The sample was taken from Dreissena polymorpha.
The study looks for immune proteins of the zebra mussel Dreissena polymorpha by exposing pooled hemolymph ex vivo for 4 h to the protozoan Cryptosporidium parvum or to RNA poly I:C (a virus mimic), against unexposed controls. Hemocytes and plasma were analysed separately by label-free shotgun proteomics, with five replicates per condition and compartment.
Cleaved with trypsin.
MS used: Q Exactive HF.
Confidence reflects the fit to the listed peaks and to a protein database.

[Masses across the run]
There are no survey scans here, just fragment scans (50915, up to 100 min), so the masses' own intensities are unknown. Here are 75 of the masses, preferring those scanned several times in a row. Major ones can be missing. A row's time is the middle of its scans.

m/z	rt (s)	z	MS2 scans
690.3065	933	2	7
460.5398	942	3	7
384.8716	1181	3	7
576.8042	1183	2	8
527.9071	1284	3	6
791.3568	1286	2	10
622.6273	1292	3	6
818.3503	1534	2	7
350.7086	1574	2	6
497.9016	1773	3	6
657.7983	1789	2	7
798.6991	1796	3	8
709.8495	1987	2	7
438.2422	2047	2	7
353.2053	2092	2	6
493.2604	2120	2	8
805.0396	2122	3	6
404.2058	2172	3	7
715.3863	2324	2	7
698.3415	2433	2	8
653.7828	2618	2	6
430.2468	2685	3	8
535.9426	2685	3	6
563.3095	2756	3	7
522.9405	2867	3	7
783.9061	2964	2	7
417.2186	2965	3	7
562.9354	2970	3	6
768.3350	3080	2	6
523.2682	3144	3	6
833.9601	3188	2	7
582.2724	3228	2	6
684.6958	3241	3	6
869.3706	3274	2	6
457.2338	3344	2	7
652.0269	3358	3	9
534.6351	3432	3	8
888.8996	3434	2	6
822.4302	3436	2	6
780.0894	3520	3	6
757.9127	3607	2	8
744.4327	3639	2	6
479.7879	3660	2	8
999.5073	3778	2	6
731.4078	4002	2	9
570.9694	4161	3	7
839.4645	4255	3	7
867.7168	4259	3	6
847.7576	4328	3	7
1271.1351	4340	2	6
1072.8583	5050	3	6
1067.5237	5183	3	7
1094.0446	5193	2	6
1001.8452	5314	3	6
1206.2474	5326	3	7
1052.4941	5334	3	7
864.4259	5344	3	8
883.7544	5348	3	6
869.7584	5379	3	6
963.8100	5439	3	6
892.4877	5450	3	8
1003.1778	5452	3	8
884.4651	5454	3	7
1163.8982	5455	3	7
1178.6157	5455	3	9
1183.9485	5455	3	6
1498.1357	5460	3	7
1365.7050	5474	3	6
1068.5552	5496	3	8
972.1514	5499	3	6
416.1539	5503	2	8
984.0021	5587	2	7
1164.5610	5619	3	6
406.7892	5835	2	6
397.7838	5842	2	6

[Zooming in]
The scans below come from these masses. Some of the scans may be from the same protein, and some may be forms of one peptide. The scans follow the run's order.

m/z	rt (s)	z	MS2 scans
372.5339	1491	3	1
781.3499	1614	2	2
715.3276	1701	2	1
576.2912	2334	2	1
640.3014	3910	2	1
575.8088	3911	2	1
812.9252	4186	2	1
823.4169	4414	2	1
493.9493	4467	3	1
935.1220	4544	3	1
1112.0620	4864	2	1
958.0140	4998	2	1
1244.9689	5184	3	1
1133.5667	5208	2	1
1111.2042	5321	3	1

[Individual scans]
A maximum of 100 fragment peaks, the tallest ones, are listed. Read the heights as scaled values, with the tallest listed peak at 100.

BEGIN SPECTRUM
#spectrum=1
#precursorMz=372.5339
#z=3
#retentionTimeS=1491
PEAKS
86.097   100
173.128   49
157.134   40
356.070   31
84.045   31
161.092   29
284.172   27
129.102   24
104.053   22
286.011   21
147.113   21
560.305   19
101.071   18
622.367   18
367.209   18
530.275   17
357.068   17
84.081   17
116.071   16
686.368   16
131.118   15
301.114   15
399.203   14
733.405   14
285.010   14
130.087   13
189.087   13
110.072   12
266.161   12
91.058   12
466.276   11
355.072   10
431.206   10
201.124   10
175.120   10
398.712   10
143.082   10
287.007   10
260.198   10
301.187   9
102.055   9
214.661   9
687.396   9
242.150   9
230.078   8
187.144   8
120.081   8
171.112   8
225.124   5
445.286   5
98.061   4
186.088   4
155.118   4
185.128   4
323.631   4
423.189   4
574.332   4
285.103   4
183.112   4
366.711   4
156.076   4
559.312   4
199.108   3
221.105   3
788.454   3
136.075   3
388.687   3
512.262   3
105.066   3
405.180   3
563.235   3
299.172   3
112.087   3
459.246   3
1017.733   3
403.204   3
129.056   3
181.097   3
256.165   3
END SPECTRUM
First choice: TSLQGVVM[Oxidation]HK
Posterior probability: 0.99
Could also be: none found
Protein: Uncharacterized protein (DPMN_145644, A0A9D4J1D9)
Assigned peaks: immonium L/I = 86.097, immonium Q-NH3 = 84.045, a2 = 161.092, y2 = 284.172, y1-H2O = 129.102, immonium M = 104.053, y1 = 147.113, immonium Q = 101.071, y6-CH4SO = 622.367, y3-CH4SO = 367.209, y4 = 530.275, immonium K-NH3 = 84.081, y6 = 686.368, y7-NH3++ = 399.203, y1-NH3 = 130.087, b2 = 189.087, immonium H = 110.072, y2-H2O = 266.161, y4-CH4SO = 466.276, y3 = 431.206, y4-H2O = 512.262, LQG internal = 299.172, GVVM[Oxidation] internal = 403.204, GVV internal = 256.165

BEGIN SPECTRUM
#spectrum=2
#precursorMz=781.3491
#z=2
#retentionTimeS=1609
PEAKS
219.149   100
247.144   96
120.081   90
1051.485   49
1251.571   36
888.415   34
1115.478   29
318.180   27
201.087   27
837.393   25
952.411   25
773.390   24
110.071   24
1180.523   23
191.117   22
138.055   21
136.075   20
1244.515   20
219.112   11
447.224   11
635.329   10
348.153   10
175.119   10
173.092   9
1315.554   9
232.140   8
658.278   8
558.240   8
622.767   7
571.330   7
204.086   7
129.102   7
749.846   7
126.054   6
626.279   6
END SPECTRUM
First choice: VFAEYDSDQM[Oxidation]KGR
Posterior probability: 0.99
Could also be: none found
Protein: Uncharacterized protein (DPMN_145644, A0A9D4J1D9)
Assigned peaks: a2 = 219.149, b2 = 247.144, immonium F = 120.081, y9-CH4SO = 1051.485, y8-CH4SO = 888.415, y9 = 1115.478, b3 = 318.180, AE internal = 201.087, y7 = 837.393, y8 = 952.411, y7-CH4SO = 773.390, y10-CH4SO = 1180.523, FA-CO internal = 191.117, immonium Y = 136.075, y10 = 1244.515, FA internal = 219.112, b4 = 447.224, y5 = 635.329, FAE internal = 348.153, y1 = 175.119, AE-CO internal = 173.092, y11 = 1315.554, y2 = 232.140, y11++ = 658.278, y9++ = 558.240, y10++ = 622.767, y5-CH4SO = 571.330, y11-CH4SO++ = 626.279

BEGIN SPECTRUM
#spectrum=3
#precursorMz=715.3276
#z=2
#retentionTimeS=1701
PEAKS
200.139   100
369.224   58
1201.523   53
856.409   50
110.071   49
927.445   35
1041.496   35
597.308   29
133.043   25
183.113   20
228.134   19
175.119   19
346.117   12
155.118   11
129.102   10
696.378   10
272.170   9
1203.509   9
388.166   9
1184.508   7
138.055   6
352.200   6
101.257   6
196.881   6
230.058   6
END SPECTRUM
First choice: NIC[Carbamidomethyl]NAC[Carbamidomethyl]VNNPPR selected as M+1
Posterior probability: 0.99
Could also be: none found
Protein: Uncharacterized protein (DPMN_106562, A0A9D4K568)
Assigned peaks: a2 = 200.139, y3 = 369.224, y10 = 1201.523, y7 = 856.409, y8 = 927.445, y9 = 1041.496, y5 = 597.308, immonium C(cam) = 133.043, b2 = 228.134, y1 = 175.119, C[Carbamidomethyl]NA internal = 346.117, y6 = 696.378, y2 = 272.170, b3 = 388.166, y3-NH3 = 352.200

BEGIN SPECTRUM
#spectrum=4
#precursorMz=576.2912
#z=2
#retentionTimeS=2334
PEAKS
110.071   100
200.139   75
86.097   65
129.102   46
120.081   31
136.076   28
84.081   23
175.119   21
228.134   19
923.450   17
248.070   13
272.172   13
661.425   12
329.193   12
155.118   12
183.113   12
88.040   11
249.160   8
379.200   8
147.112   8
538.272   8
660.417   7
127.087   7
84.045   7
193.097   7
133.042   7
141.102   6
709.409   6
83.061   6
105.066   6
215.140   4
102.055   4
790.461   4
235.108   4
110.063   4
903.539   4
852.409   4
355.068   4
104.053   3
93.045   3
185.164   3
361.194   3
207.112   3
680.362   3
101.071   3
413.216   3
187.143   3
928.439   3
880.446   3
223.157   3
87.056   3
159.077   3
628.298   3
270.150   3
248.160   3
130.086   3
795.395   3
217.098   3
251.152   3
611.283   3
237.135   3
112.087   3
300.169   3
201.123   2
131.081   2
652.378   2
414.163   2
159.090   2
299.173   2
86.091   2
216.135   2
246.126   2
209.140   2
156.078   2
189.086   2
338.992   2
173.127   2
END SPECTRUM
First choice: NIAGDSTLMTK selected as M+1
Posterior probability: 0.80
Could also be: none found
Protein: Tyrosinase copper-binding domain-containing protein (DPMN_065102, A0A9D4HLM5), if the peptide is right
Assigned peaks: a2 = 200.139, immonium L/I = 86.097, y1-H2O = 129.102, immonium K-NH3 = 84.081, b2 = 228.134, y9 = 923.450, immonium D = 88.040, y3 = 379.200, y1 = 147.112, y8 = 852.409, immonium M = 104.053, y3-H2O = 361.194, y6 = 680.362, a1 = 87.056, y2 = 248.160, y1-NH3 = 130.086, y7 = 795.395, b3 = 299.173

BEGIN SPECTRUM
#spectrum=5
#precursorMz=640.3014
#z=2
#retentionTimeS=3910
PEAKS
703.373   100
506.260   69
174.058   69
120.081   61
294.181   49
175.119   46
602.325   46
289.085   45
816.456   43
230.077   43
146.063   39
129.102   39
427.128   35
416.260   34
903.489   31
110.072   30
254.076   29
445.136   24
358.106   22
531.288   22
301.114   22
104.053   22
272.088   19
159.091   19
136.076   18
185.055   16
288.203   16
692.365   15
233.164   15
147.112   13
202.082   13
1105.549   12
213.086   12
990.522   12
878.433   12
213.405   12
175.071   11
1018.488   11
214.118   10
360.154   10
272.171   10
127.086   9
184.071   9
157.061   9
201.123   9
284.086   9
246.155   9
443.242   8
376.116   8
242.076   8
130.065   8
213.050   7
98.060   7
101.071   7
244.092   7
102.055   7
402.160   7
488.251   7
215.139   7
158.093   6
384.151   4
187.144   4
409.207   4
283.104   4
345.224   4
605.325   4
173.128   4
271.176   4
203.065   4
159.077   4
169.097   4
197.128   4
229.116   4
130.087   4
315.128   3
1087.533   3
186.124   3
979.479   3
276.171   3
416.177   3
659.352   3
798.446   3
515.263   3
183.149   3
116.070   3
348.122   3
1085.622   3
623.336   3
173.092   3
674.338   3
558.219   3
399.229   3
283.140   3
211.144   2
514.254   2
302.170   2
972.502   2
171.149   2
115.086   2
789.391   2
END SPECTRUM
First choice: NDATWSVPDFK
Posterior probability: 0.99
Could also be: none found
Protein: Uncharacterized protein (DPMN_012695, A0A9D4N6H0)
Assigned peaks: y4 = 506.260, immonium F = 120.081, y2 = 294.181, b2 = 230.077, y1-H2O = 129.102, b3 = 301.114, immonium W = 159.091, y6 = 692.365, y1 = 147.112, a2 = 202.082, y7 = 878.433, PDF internal = 360.154, b3-NH3 = 284.086, b2-NH3 = 213.050, b4 = 402.160, y4-H2O = 488.251, b4-H2O = 384.151, y3 = 409.207, b3-H2O = 283.104, y5 = 605.325, y1-NH3 = 130.087, y8 = 979.479, y2-H2O = 276.171, y6-H2O = 674.338

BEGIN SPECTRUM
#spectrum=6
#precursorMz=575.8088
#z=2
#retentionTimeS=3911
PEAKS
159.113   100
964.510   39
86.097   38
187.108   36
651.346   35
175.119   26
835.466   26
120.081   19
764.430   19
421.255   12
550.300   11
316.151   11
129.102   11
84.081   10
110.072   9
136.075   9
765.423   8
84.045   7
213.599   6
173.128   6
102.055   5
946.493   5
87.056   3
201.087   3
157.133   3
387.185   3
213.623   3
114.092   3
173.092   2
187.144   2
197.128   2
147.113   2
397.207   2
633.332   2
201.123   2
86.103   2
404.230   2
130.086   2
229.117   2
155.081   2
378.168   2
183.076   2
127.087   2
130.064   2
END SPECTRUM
First choice: SVEALTEFVR
Posterior probability: 0.99
Could also be: none found
Protein: Thioredoxin domain-containing protein (DPMN_189484, A0A9D4DTL9)
Assigned peaks: a2 = 159.113, y8 = 964.510, immonium L/I = 86.097, b2 = 187.108, y5 = 651.346, y1 = 175.119, y7 = 835.466, immonium F = 120.081, y6 = 764.430, y3 = 421.255, y4 = 550.300, b3 = 316.151, immonium E-H2O = 84.045, immonium E = 102.055, y8-H2O = 946.493, EA internal = 201.087, b4 = 387.185, EA-CO internal = 173.092, y5-H2O = 633.332, VE-CO internal = 201.123, y3-NH3 = 404.230, VE internal = 229.117, TEF internal = 378.168, EA-H2O internal = 183.076

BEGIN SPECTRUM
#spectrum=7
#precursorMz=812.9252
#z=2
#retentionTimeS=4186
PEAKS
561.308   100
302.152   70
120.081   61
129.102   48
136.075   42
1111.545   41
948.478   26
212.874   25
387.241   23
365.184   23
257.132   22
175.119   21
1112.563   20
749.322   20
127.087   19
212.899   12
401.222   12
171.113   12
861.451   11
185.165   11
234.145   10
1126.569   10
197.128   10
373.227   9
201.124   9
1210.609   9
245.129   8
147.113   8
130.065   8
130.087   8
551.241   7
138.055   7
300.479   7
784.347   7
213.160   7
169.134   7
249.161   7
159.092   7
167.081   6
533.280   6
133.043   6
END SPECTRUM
First choice: IGMLVYSSNVPVMSK
Posterior probability: 0.99
Could also be: none found
Protein: Uncharacterized protein (DPMN_012695, A0A9D4N6H0)
Assigned peaks: y5 = 561.308, b3 = 302.152, y1-H2O = 129.102, immonium Y = 136.075, y10 = 1111.545, y9 = 948.478, y3 = 365.184, GMLV internal = 401.222, b2 = 171.113, y8 = 861.451, LV-CO internal = 185.165, y2 = 234.145, VP internal = 197.128, y11 = 1210.609, ML internal = 245.129, y1 = 147.113, y1-NH3 = 130.087, LV internal = 213.160, VP-CO internal = 169.134

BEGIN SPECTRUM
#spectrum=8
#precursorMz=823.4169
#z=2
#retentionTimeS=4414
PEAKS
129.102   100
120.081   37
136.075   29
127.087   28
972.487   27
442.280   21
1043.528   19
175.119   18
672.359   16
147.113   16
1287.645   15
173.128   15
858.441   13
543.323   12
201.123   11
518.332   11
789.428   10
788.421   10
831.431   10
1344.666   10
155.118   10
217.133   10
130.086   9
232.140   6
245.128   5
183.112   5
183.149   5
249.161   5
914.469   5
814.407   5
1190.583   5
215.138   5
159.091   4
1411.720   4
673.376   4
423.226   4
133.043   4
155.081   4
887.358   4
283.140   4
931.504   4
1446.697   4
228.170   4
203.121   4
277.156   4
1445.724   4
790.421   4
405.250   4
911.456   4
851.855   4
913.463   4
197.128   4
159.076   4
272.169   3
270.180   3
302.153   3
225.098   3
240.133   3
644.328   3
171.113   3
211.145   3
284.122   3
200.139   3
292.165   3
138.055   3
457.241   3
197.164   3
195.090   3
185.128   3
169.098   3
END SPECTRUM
First choice: VTTGPFANWETPIGR
Posterior probability: 0.99
Could also be: none found
Protein: a variant or close relative of Tyrosinase copper-binding domain-containing protein (DPMN_065102, A0A9D4HLM5)
Assigned peaks: immonium F = 120.081, y8 = 972.487, y4 = 442.280, y9 = 1043.528, y1 = 175.119, y6 = 672.359, y11 = 1287.645, a2 = 173.128, y7 = 858.441, y5 = 543.323, b2 = 201.123, y12 = 1344.666, y2 = 232.140, b2-H2O = 183.112, p-H2O++ = 814.407, y10 = 1190.583, immonium W = 159.091, y13 = 1445.724, y11++ = 644.328

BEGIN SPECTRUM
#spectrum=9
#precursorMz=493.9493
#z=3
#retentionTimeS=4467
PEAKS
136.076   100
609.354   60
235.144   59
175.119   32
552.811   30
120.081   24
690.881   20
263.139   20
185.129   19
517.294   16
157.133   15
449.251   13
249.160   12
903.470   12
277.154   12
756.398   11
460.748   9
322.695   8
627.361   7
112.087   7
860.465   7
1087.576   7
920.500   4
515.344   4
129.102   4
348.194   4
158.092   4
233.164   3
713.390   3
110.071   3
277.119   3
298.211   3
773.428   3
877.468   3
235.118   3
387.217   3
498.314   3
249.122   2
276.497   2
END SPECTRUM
First choice: VYLALFEEAIRR
Posterior probability: 0.99
Could also be: none found
Protein: Tyrosinase copper-binding domain-containing protein (DPMN_065102, A0A9D4HLM5)
Assigned peaks: immonium Y = 136.076, y10++ = 609.354, a2 = 235.144, y1 = 175.119, y9++ = 552.811, immonium F = 120.081, y11++ = 690.881, b2 = 263.139, LA internal = 185.129, y8++ = 517.294, LA-CO internal = 157.133, YL-CO internal = 249.160, y7-NH3 = 903.470, YL internal = 277.154, y6-NH3 = 756.398, y7++ = 460.748, y5++ = 322.695, y5-NH3 = 627.361, immonium R-NH3 = 112.087, y7 = 920.500, y4 = 515.344, YLA internal = 348.194, y1-NH3 = 158.092, FE internal = 277.119, LAL internal = 298.211, y6 = 773.428, y6++ = 387.217, y4-NH3 = 498.314, FE-CO internal = 249.122

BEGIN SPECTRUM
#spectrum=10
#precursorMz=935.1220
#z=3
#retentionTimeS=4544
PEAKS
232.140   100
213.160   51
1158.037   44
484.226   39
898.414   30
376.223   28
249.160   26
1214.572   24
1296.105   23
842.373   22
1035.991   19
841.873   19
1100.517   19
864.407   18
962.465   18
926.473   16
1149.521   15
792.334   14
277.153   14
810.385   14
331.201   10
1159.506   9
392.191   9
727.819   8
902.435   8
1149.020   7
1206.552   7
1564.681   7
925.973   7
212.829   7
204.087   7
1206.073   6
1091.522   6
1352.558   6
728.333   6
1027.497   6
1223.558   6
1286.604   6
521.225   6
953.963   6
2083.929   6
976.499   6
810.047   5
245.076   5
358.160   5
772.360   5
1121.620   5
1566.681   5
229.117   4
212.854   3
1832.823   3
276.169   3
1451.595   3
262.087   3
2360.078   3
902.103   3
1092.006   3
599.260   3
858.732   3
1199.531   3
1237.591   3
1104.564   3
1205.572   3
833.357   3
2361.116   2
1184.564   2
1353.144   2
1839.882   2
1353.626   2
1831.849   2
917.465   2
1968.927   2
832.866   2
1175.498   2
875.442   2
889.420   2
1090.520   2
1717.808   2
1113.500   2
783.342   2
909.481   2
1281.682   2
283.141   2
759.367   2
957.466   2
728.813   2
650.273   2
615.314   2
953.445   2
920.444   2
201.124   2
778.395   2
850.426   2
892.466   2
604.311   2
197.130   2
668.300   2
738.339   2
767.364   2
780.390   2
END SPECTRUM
First choice: VLYIDEFKLVEYVC[Carbamidomethyl]NYRDHDGR
Posterior probability: 0.99
Could also be: none found
Protein: Uncharacterized protein (DPMN_145644, A0A9D4J1D9)
Assigned peaks: y2 = 232.140, b2 = 213.160, y18++ = 1158.037, y4 = 484.226, y14++ = 898.414, b3 = 376.223, LY-CO internal = 249.160, y19++ = 1214.572, y20++ = 1296.105, y13++ iso1 = 842.373, y16++ = 1035.991, y13++ = 841.873, y17++ = 1100.517, y20+++ = 864.407, y15++ = 962.465, y18-NH3++ = 1149.521, y12++ = 792.334, LY internal = 277.153, y19+++ iso1 = 810.385, y11++ = 727.819, y21+++ iso1 = 902.435, y18-H2O++ = 1149.020, y19-NH3++ = 1206.073, y17-H2O++ = 1091.522, y16-NH3++ = 1027.497, b20++ = 1286.604, YIDE internal = 521.225, y19+++ = 810.047, DE internal = 245.076, IDE internal = 358.160, b9 = 1121.620, ID internal = 229.117, FK internal = 276.169, y21+++ = 902.103, y17-NH3++ = 1092.006, y5 = 599.260, y19-H2O++ = 1205.572, y13-NH3++ = 833.357, y13-H2O++ = 832.866, y14-H2O++ = 889.420, y12-H2O++ = 783.342, y15-H2O++ = 953.445, ID-CO internal = 201.124, y6-NH3 = 738.339

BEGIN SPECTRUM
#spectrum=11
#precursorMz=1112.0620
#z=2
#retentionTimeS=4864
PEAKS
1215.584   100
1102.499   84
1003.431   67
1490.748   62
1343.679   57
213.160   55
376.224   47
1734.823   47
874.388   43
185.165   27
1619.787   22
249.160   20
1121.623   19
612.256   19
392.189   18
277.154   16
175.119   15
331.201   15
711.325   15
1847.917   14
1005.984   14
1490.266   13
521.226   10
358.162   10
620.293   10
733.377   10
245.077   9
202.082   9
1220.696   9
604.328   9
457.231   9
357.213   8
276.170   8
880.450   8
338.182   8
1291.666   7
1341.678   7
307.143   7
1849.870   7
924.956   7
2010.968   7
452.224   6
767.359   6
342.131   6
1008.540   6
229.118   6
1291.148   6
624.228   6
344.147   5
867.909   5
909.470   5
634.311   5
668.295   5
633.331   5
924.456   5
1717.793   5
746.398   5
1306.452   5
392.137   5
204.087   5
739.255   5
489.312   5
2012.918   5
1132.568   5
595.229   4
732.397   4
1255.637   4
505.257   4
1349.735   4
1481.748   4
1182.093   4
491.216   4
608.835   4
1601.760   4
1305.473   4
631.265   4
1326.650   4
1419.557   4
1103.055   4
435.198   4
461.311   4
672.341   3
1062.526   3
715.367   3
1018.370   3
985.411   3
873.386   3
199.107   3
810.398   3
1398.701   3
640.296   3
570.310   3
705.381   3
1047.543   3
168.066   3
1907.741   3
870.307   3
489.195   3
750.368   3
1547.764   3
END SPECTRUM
Relative to scan 10, the neutral mass is about 580.23 Da lighter. The peaks in common include scan 10's b2, b3 and b9. Moved by the same mass, divided by the ion's charge: scan 10's y15++ to 672.341 (y10++ here), y17++ to 810.398 (y12++ here), y18++ to 867.909 (y13++ here), y19++ to 924.456 (y14++ here), y20++ to 1005.984 (y15++ here).
First choice: VLYIDEFKLVEYVC[Carbamidomethyl]NYR
Posterior probability: 0.99
Could also be: none found
Protein: Uncharacterized protein (DPMN_145644, A0A9D4J1D9)
Assigned peaks: y9 = 1215.584, y8 = 1102.499, y7 = 1003.431, y11 = 1490.748, y10 = 1343.679, b2 = 213.160, b3 = 376.224, y13 = 1734.823, y6 = 874.388, a2 = 185.165, y12 = 1619.787, LY-CO internal = 249.160, b9 = 1121.623, y4 = 612.256, LY internal = 277.154, y1 = 175.119, y5 = 711.325, y15++ = 1005.984, YIDE internal = 521.226, IDE internal = 358.162, b6 = 733.377, DE internal = 245.077, b10 = 1220.696, b5 = 604.328, FK internal = 276.170, b7 = 880.450, y2 = 338.182, y14++ iso1 = 924.956, y15 = 2010.968, y3 = 452.224, b8 = 1008.540, ID internal = 229.118, y13++ = 867.909, y14++ = 924.456, y13-NH3 = 1717.793, b4 = 489.312, y4-NH3 = 595.229, b11 = 1349.735, y10-NH3 = 1326.650, p-H2O++ = 1103.055, y3-NH3 = 435.198, a4 = 461.311, y10++ = 672.341, y16++ = 1062.526, b6-H2O = 715.367, y7-H2O = 985.411, y12++ = 810.398, a6 = 705.381

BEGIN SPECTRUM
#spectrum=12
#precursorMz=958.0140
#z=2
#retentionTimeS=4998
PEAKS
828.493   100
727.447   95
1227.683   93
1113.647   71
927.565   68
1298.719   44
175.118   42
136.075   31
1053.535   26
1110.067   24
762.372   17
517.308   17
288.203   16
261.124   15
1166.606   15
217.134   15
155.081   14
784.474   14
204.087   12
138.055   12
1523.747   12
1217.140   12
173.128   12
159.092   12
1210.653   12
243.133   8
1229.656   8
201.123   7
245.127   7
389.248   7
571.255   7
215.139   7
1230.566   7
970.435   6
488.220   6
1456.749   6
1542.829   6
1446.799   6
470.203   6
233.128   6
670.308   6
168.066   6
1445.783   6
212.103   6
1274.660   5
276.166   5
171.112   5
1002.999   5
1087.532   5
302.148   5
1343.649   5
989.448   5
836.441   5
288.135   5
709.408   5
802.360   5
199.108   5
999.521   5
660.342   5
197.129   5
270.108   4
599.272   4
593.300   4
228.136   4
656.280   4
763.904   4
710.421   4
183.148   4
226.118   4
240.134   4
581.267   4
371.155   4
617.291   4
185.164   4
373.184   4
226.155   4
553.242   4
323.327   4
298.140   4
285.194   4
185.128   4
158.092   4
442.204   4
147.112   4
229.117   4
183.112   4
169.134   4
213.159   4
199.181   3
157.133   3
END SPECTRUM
First choice: VTDGPFANWVTPIGALTR
Posterior probability: 0.90
Could also be: none found
Protein: Tyrosinase copper-binding domain-containing protein (DPMN_065102, A0A9D4HLM5)
Assigned peaks: y8 = 828.493, y7 = 727.447, y11 = 1227.683, y10 = 1113.647, y9 = 927.565, y12 = 1298.719, y1 = 175.118, y5 = 517.308, PF-CO internal = 217.134, GP internal = 155.081, a2 = 173.128, immonium W = 159.092, y11-NH3 = 1210.653, b2 = 201.123, PF internal = 245.127, y3 = 389.248, LT internal = 215.139, b9-H2O = 970.435, y14 = 1542.829, y13 = 1445.783, y2 = 276.166, IG internal = 171.112, GPF internal = 302.148, TP internal = 199.108, LT-H2O internal = 197.129, DGP internal = 270.108, y7-NH3 = 710.421, TDGP internal = 371.155, b6 = 617.291, GPFA internal = 373.184, b3-H2O = 298.140, AL internal = 185.128, y1-NH3 = 158.092, b2-H2O = 183.112, AL-CO internal = 157.133

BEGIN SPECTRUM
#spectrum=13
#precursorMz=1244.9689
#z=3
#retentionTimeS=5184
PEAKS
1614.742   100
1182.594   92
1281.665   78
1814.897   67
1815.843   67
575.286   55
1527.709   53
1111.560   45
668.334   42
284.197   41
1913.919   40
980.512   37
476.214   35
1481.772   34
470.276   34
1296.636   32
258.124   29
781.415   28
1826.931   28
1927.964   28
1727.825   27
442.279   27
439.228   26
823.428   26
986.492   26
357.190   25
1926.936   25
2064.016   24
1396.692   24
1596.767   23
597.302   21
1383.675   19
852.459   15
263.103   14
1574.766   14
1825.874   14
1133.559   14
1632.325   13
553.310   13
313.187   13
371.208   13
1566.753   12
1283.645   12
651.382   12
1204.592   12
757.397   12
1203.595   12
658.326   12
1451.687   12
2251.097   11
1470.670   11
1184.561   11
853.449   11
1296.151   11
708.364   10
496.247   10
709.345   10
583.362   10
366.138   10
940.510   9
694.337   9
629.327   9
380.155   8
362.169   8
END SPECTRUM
First choice: unassigned

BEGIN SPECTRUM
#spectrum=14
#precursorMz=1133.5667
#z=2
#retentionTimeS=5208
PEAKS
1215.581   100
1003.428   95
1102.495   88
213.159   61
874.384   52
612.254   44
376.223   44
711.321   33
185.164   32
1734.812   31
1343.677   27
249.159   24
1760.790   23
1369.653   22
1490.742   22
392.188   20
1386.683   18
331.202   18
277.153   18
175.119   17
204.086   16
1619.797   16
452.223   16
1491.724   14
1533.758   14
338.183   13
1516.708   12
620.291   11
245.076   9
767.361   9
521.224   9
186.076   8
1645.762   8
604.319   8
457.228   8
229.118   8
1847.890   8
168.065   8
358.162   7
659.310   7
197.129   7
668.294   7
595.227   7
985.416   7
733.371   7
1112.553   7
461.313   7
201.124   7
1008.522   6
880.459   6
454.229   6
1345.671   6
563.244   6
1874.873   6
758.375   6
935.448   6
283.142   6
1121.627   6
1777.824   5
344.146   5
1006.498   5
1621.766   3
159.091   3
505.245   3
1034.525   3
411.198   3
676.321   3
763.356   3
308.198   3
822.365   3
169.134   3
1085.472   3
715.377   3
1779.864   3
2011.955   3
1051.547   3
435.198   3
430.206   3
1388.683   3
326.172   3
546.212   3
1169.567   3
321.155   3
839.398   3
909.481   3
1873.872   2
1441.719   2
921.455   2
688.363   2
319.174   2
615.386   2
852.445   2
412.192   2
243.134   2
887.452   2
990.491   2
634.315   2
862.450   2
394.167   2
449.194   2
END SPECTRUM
Against scan 11, the neutral mass is about 43.01 Da heavier. Recurring here: scan 11's y2, y3, y4, y5, y6, y7, y8 and y9. Shifted by that mass: scan 11's b8 to 1051.547, y10 to 1386.683, y11 to 1533.758, y13 to 1777.824.
First choice: VLYIDEFK[Carbamyl]LVEYVC[Carbamidomethyl]NYR
Posterior probability: 0.90
Could also be: none found
Protein: Uncharacterized protein (DPMN_145644, A0A9D4J1D9)
Assigned peaks: y9 = 1215.581, y7 = 1003.428, y8 = 1102.495, b2 = 213.159, y6 = 874.384, y4 = 612.254, b3 = 376.223, y5 = 711.321, a2 = 185.164, LY-CO internal = 249.159, y13-NH3 = 1760.790, y10-NH3 = 1369.653, y10 = 1386.683, LY internal = 277.153, y1 = 175.119, y3 = 452.223, y11 = 1533.758, y2 = 338.183, y11-NH3 = 1516.708, DE internal = 245.076, YIDE internal = 521.224, y12-NH3 = 1645.762, ID internal = 229.118, IDE internal = 358.162, y4-NH3 = 595.227, y7-H2O = 985.416, b6 = 733.371, ID-CO internal = 201.124, DEFK[Carbamyl] internal = 563.244, y11-H2O++ = 758.375, y13 = 1777.824, b8-NH3 = 1034.525, y8-NH3 = 1085.472, b8 = 1051.547, y3-NH3 = 435.198, y2-NH3 = 321.155, y14-NH3 = 1873.872, b11-NH3++ = 688.363, FK[Carbamyl] internal = 319.174

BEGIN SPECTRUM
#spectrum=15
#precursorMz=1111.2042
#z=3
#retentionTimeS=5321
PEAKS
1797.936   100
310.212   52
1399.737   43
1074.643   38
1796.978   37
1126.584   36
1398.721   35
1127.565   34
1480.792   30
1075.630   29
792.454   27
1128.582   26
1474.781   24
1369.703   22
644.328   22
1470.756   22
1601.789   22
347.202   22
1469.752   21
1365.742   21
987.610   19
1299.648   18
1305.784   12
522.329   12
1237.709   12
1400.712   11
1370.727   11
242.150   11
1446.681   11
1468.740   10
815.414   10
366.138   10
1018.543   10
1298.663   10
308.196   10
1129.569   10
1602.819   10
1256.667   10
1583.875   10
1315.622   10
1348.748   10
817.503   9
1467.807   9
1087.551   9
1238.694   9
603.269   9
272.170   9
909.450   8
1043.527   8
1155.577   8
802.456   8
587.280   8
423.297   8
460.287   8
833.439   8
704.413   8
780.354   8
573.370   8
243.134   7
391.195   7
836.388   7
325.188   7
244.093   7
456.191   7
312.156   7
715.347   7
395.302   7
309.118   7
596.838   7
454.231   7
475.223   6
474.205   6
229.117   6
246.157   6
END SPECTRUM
First choice: EGASFIQAYTDINM[Oxidation]NQVAQC[Carbamidomethyl]SGILMLITAR
Posterior probability: 0.90
Could also be: none found
Protein: Uncharacterized protein (DPMN_189342, A0A9D4I9E0)
Assigned peaks: y10 = 1074.643, y29++ = 1601.789, y3 = 347.202, y9 = 987.610, y7 = 817.503, b6-H2O = 587.280, y4 = 460.287, y6 = 704.413, y5 = 573.370, b7-H2O = 715.347, b5-H2O = 474.205, y2 = 246.157

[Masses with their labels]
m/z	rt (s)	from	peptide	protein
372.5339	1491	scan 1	TSLQGVVM[Oxidation]HK	Uncharacterized protein (A0A9D4J1D9)
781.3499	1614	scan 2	VFAEYDSDQM[Oxidation]KGR	Uncharacterized protein (A0A9D4J1D9)
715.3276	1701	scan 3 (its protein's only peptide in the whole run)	NIC[Carbamidomethyl]NAC[Carbamidomethyl]VNNPPR selected as M+1	Uncharacterized protein (A0A9D4K568) (rests on one peptide)
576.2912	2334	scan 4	NIAGDSTLMTK selected as M+1 (uncertain)	Tyrosinase copper-binding domain-containing protein (A0A9D4HLM5), if the peptide is right
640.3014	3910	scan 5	NDATWSVPDFK	Uncharacterized protein (A0A9D4N6H0)
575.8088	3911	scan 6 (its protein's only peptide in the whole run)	SVEALTEFVR	Thioredoxin domain-containing protein (A0A9D4DTL9) (rests on one peptide)
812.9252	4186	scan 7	IGMLVYSSNVPVMSK	Uncharacterized protein (A0A9D4N6H0)
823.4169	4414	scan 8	VTTGPFANWETPIGR	a variant or close relative of Tyrosinase copper-binding domain-containing protein (A0A9D4HLM5)
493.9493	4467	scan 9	VYLALFEEAIRR	Tyrosinase copper-binding domain-containing protein (A0A9D4HLM5)
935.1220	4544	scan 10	VLYIDEFKLVEYVC[Carbamidomethyl]NYRDHDGR	Uncharacterized protein (A0A9D4J1D9)
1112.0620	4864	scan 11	VLYIDEFKLVEYVC[Carbamidomethyl]NYR	Uncharacterized protein (A0A9D4J1D9)
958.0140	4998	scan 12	VTDGPFANWVTPIGALTR	Tyrosinase copper-binding domain-containing protein (A0A9D4HLM5)
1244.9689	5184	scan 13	not assigned	-
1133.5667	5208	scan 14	VLYIDEFK[Carbamyl]LVEYVC[Carbamidomethyl]NYR	Uncharacterized protein (A0A9D4J1D9)
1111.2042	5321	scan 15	EGASFIQAYTDINM[Oxidation]NQVAQC[Carbamidomethyl]SGILMLITAR	Uncharacterized protein (A0A9D4I9E0)

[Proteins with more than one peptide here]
- Scans 1, 2, 10, 11 and 14: 4 peptides of Uncharacterized protein (DPMN_145644, A0A9D4J1D9). These scans cover residues 452-464, 477-486 and 558-579 of its 667 residues.
- Scans 5 and 7: 2 peptides of Uncharacterized protein (DPMN_012695, A0A9D4N6H0). These scans cover residues 77-91 and 876-886 of its 1446 residues.
- Scans 8, 9 and 12: 3 peptides of Tyrosinase copper-binding domain-containing protein (DPMN_065102, A0A9D4HLM5) or of its close relatives. Scan 4 may belong here too.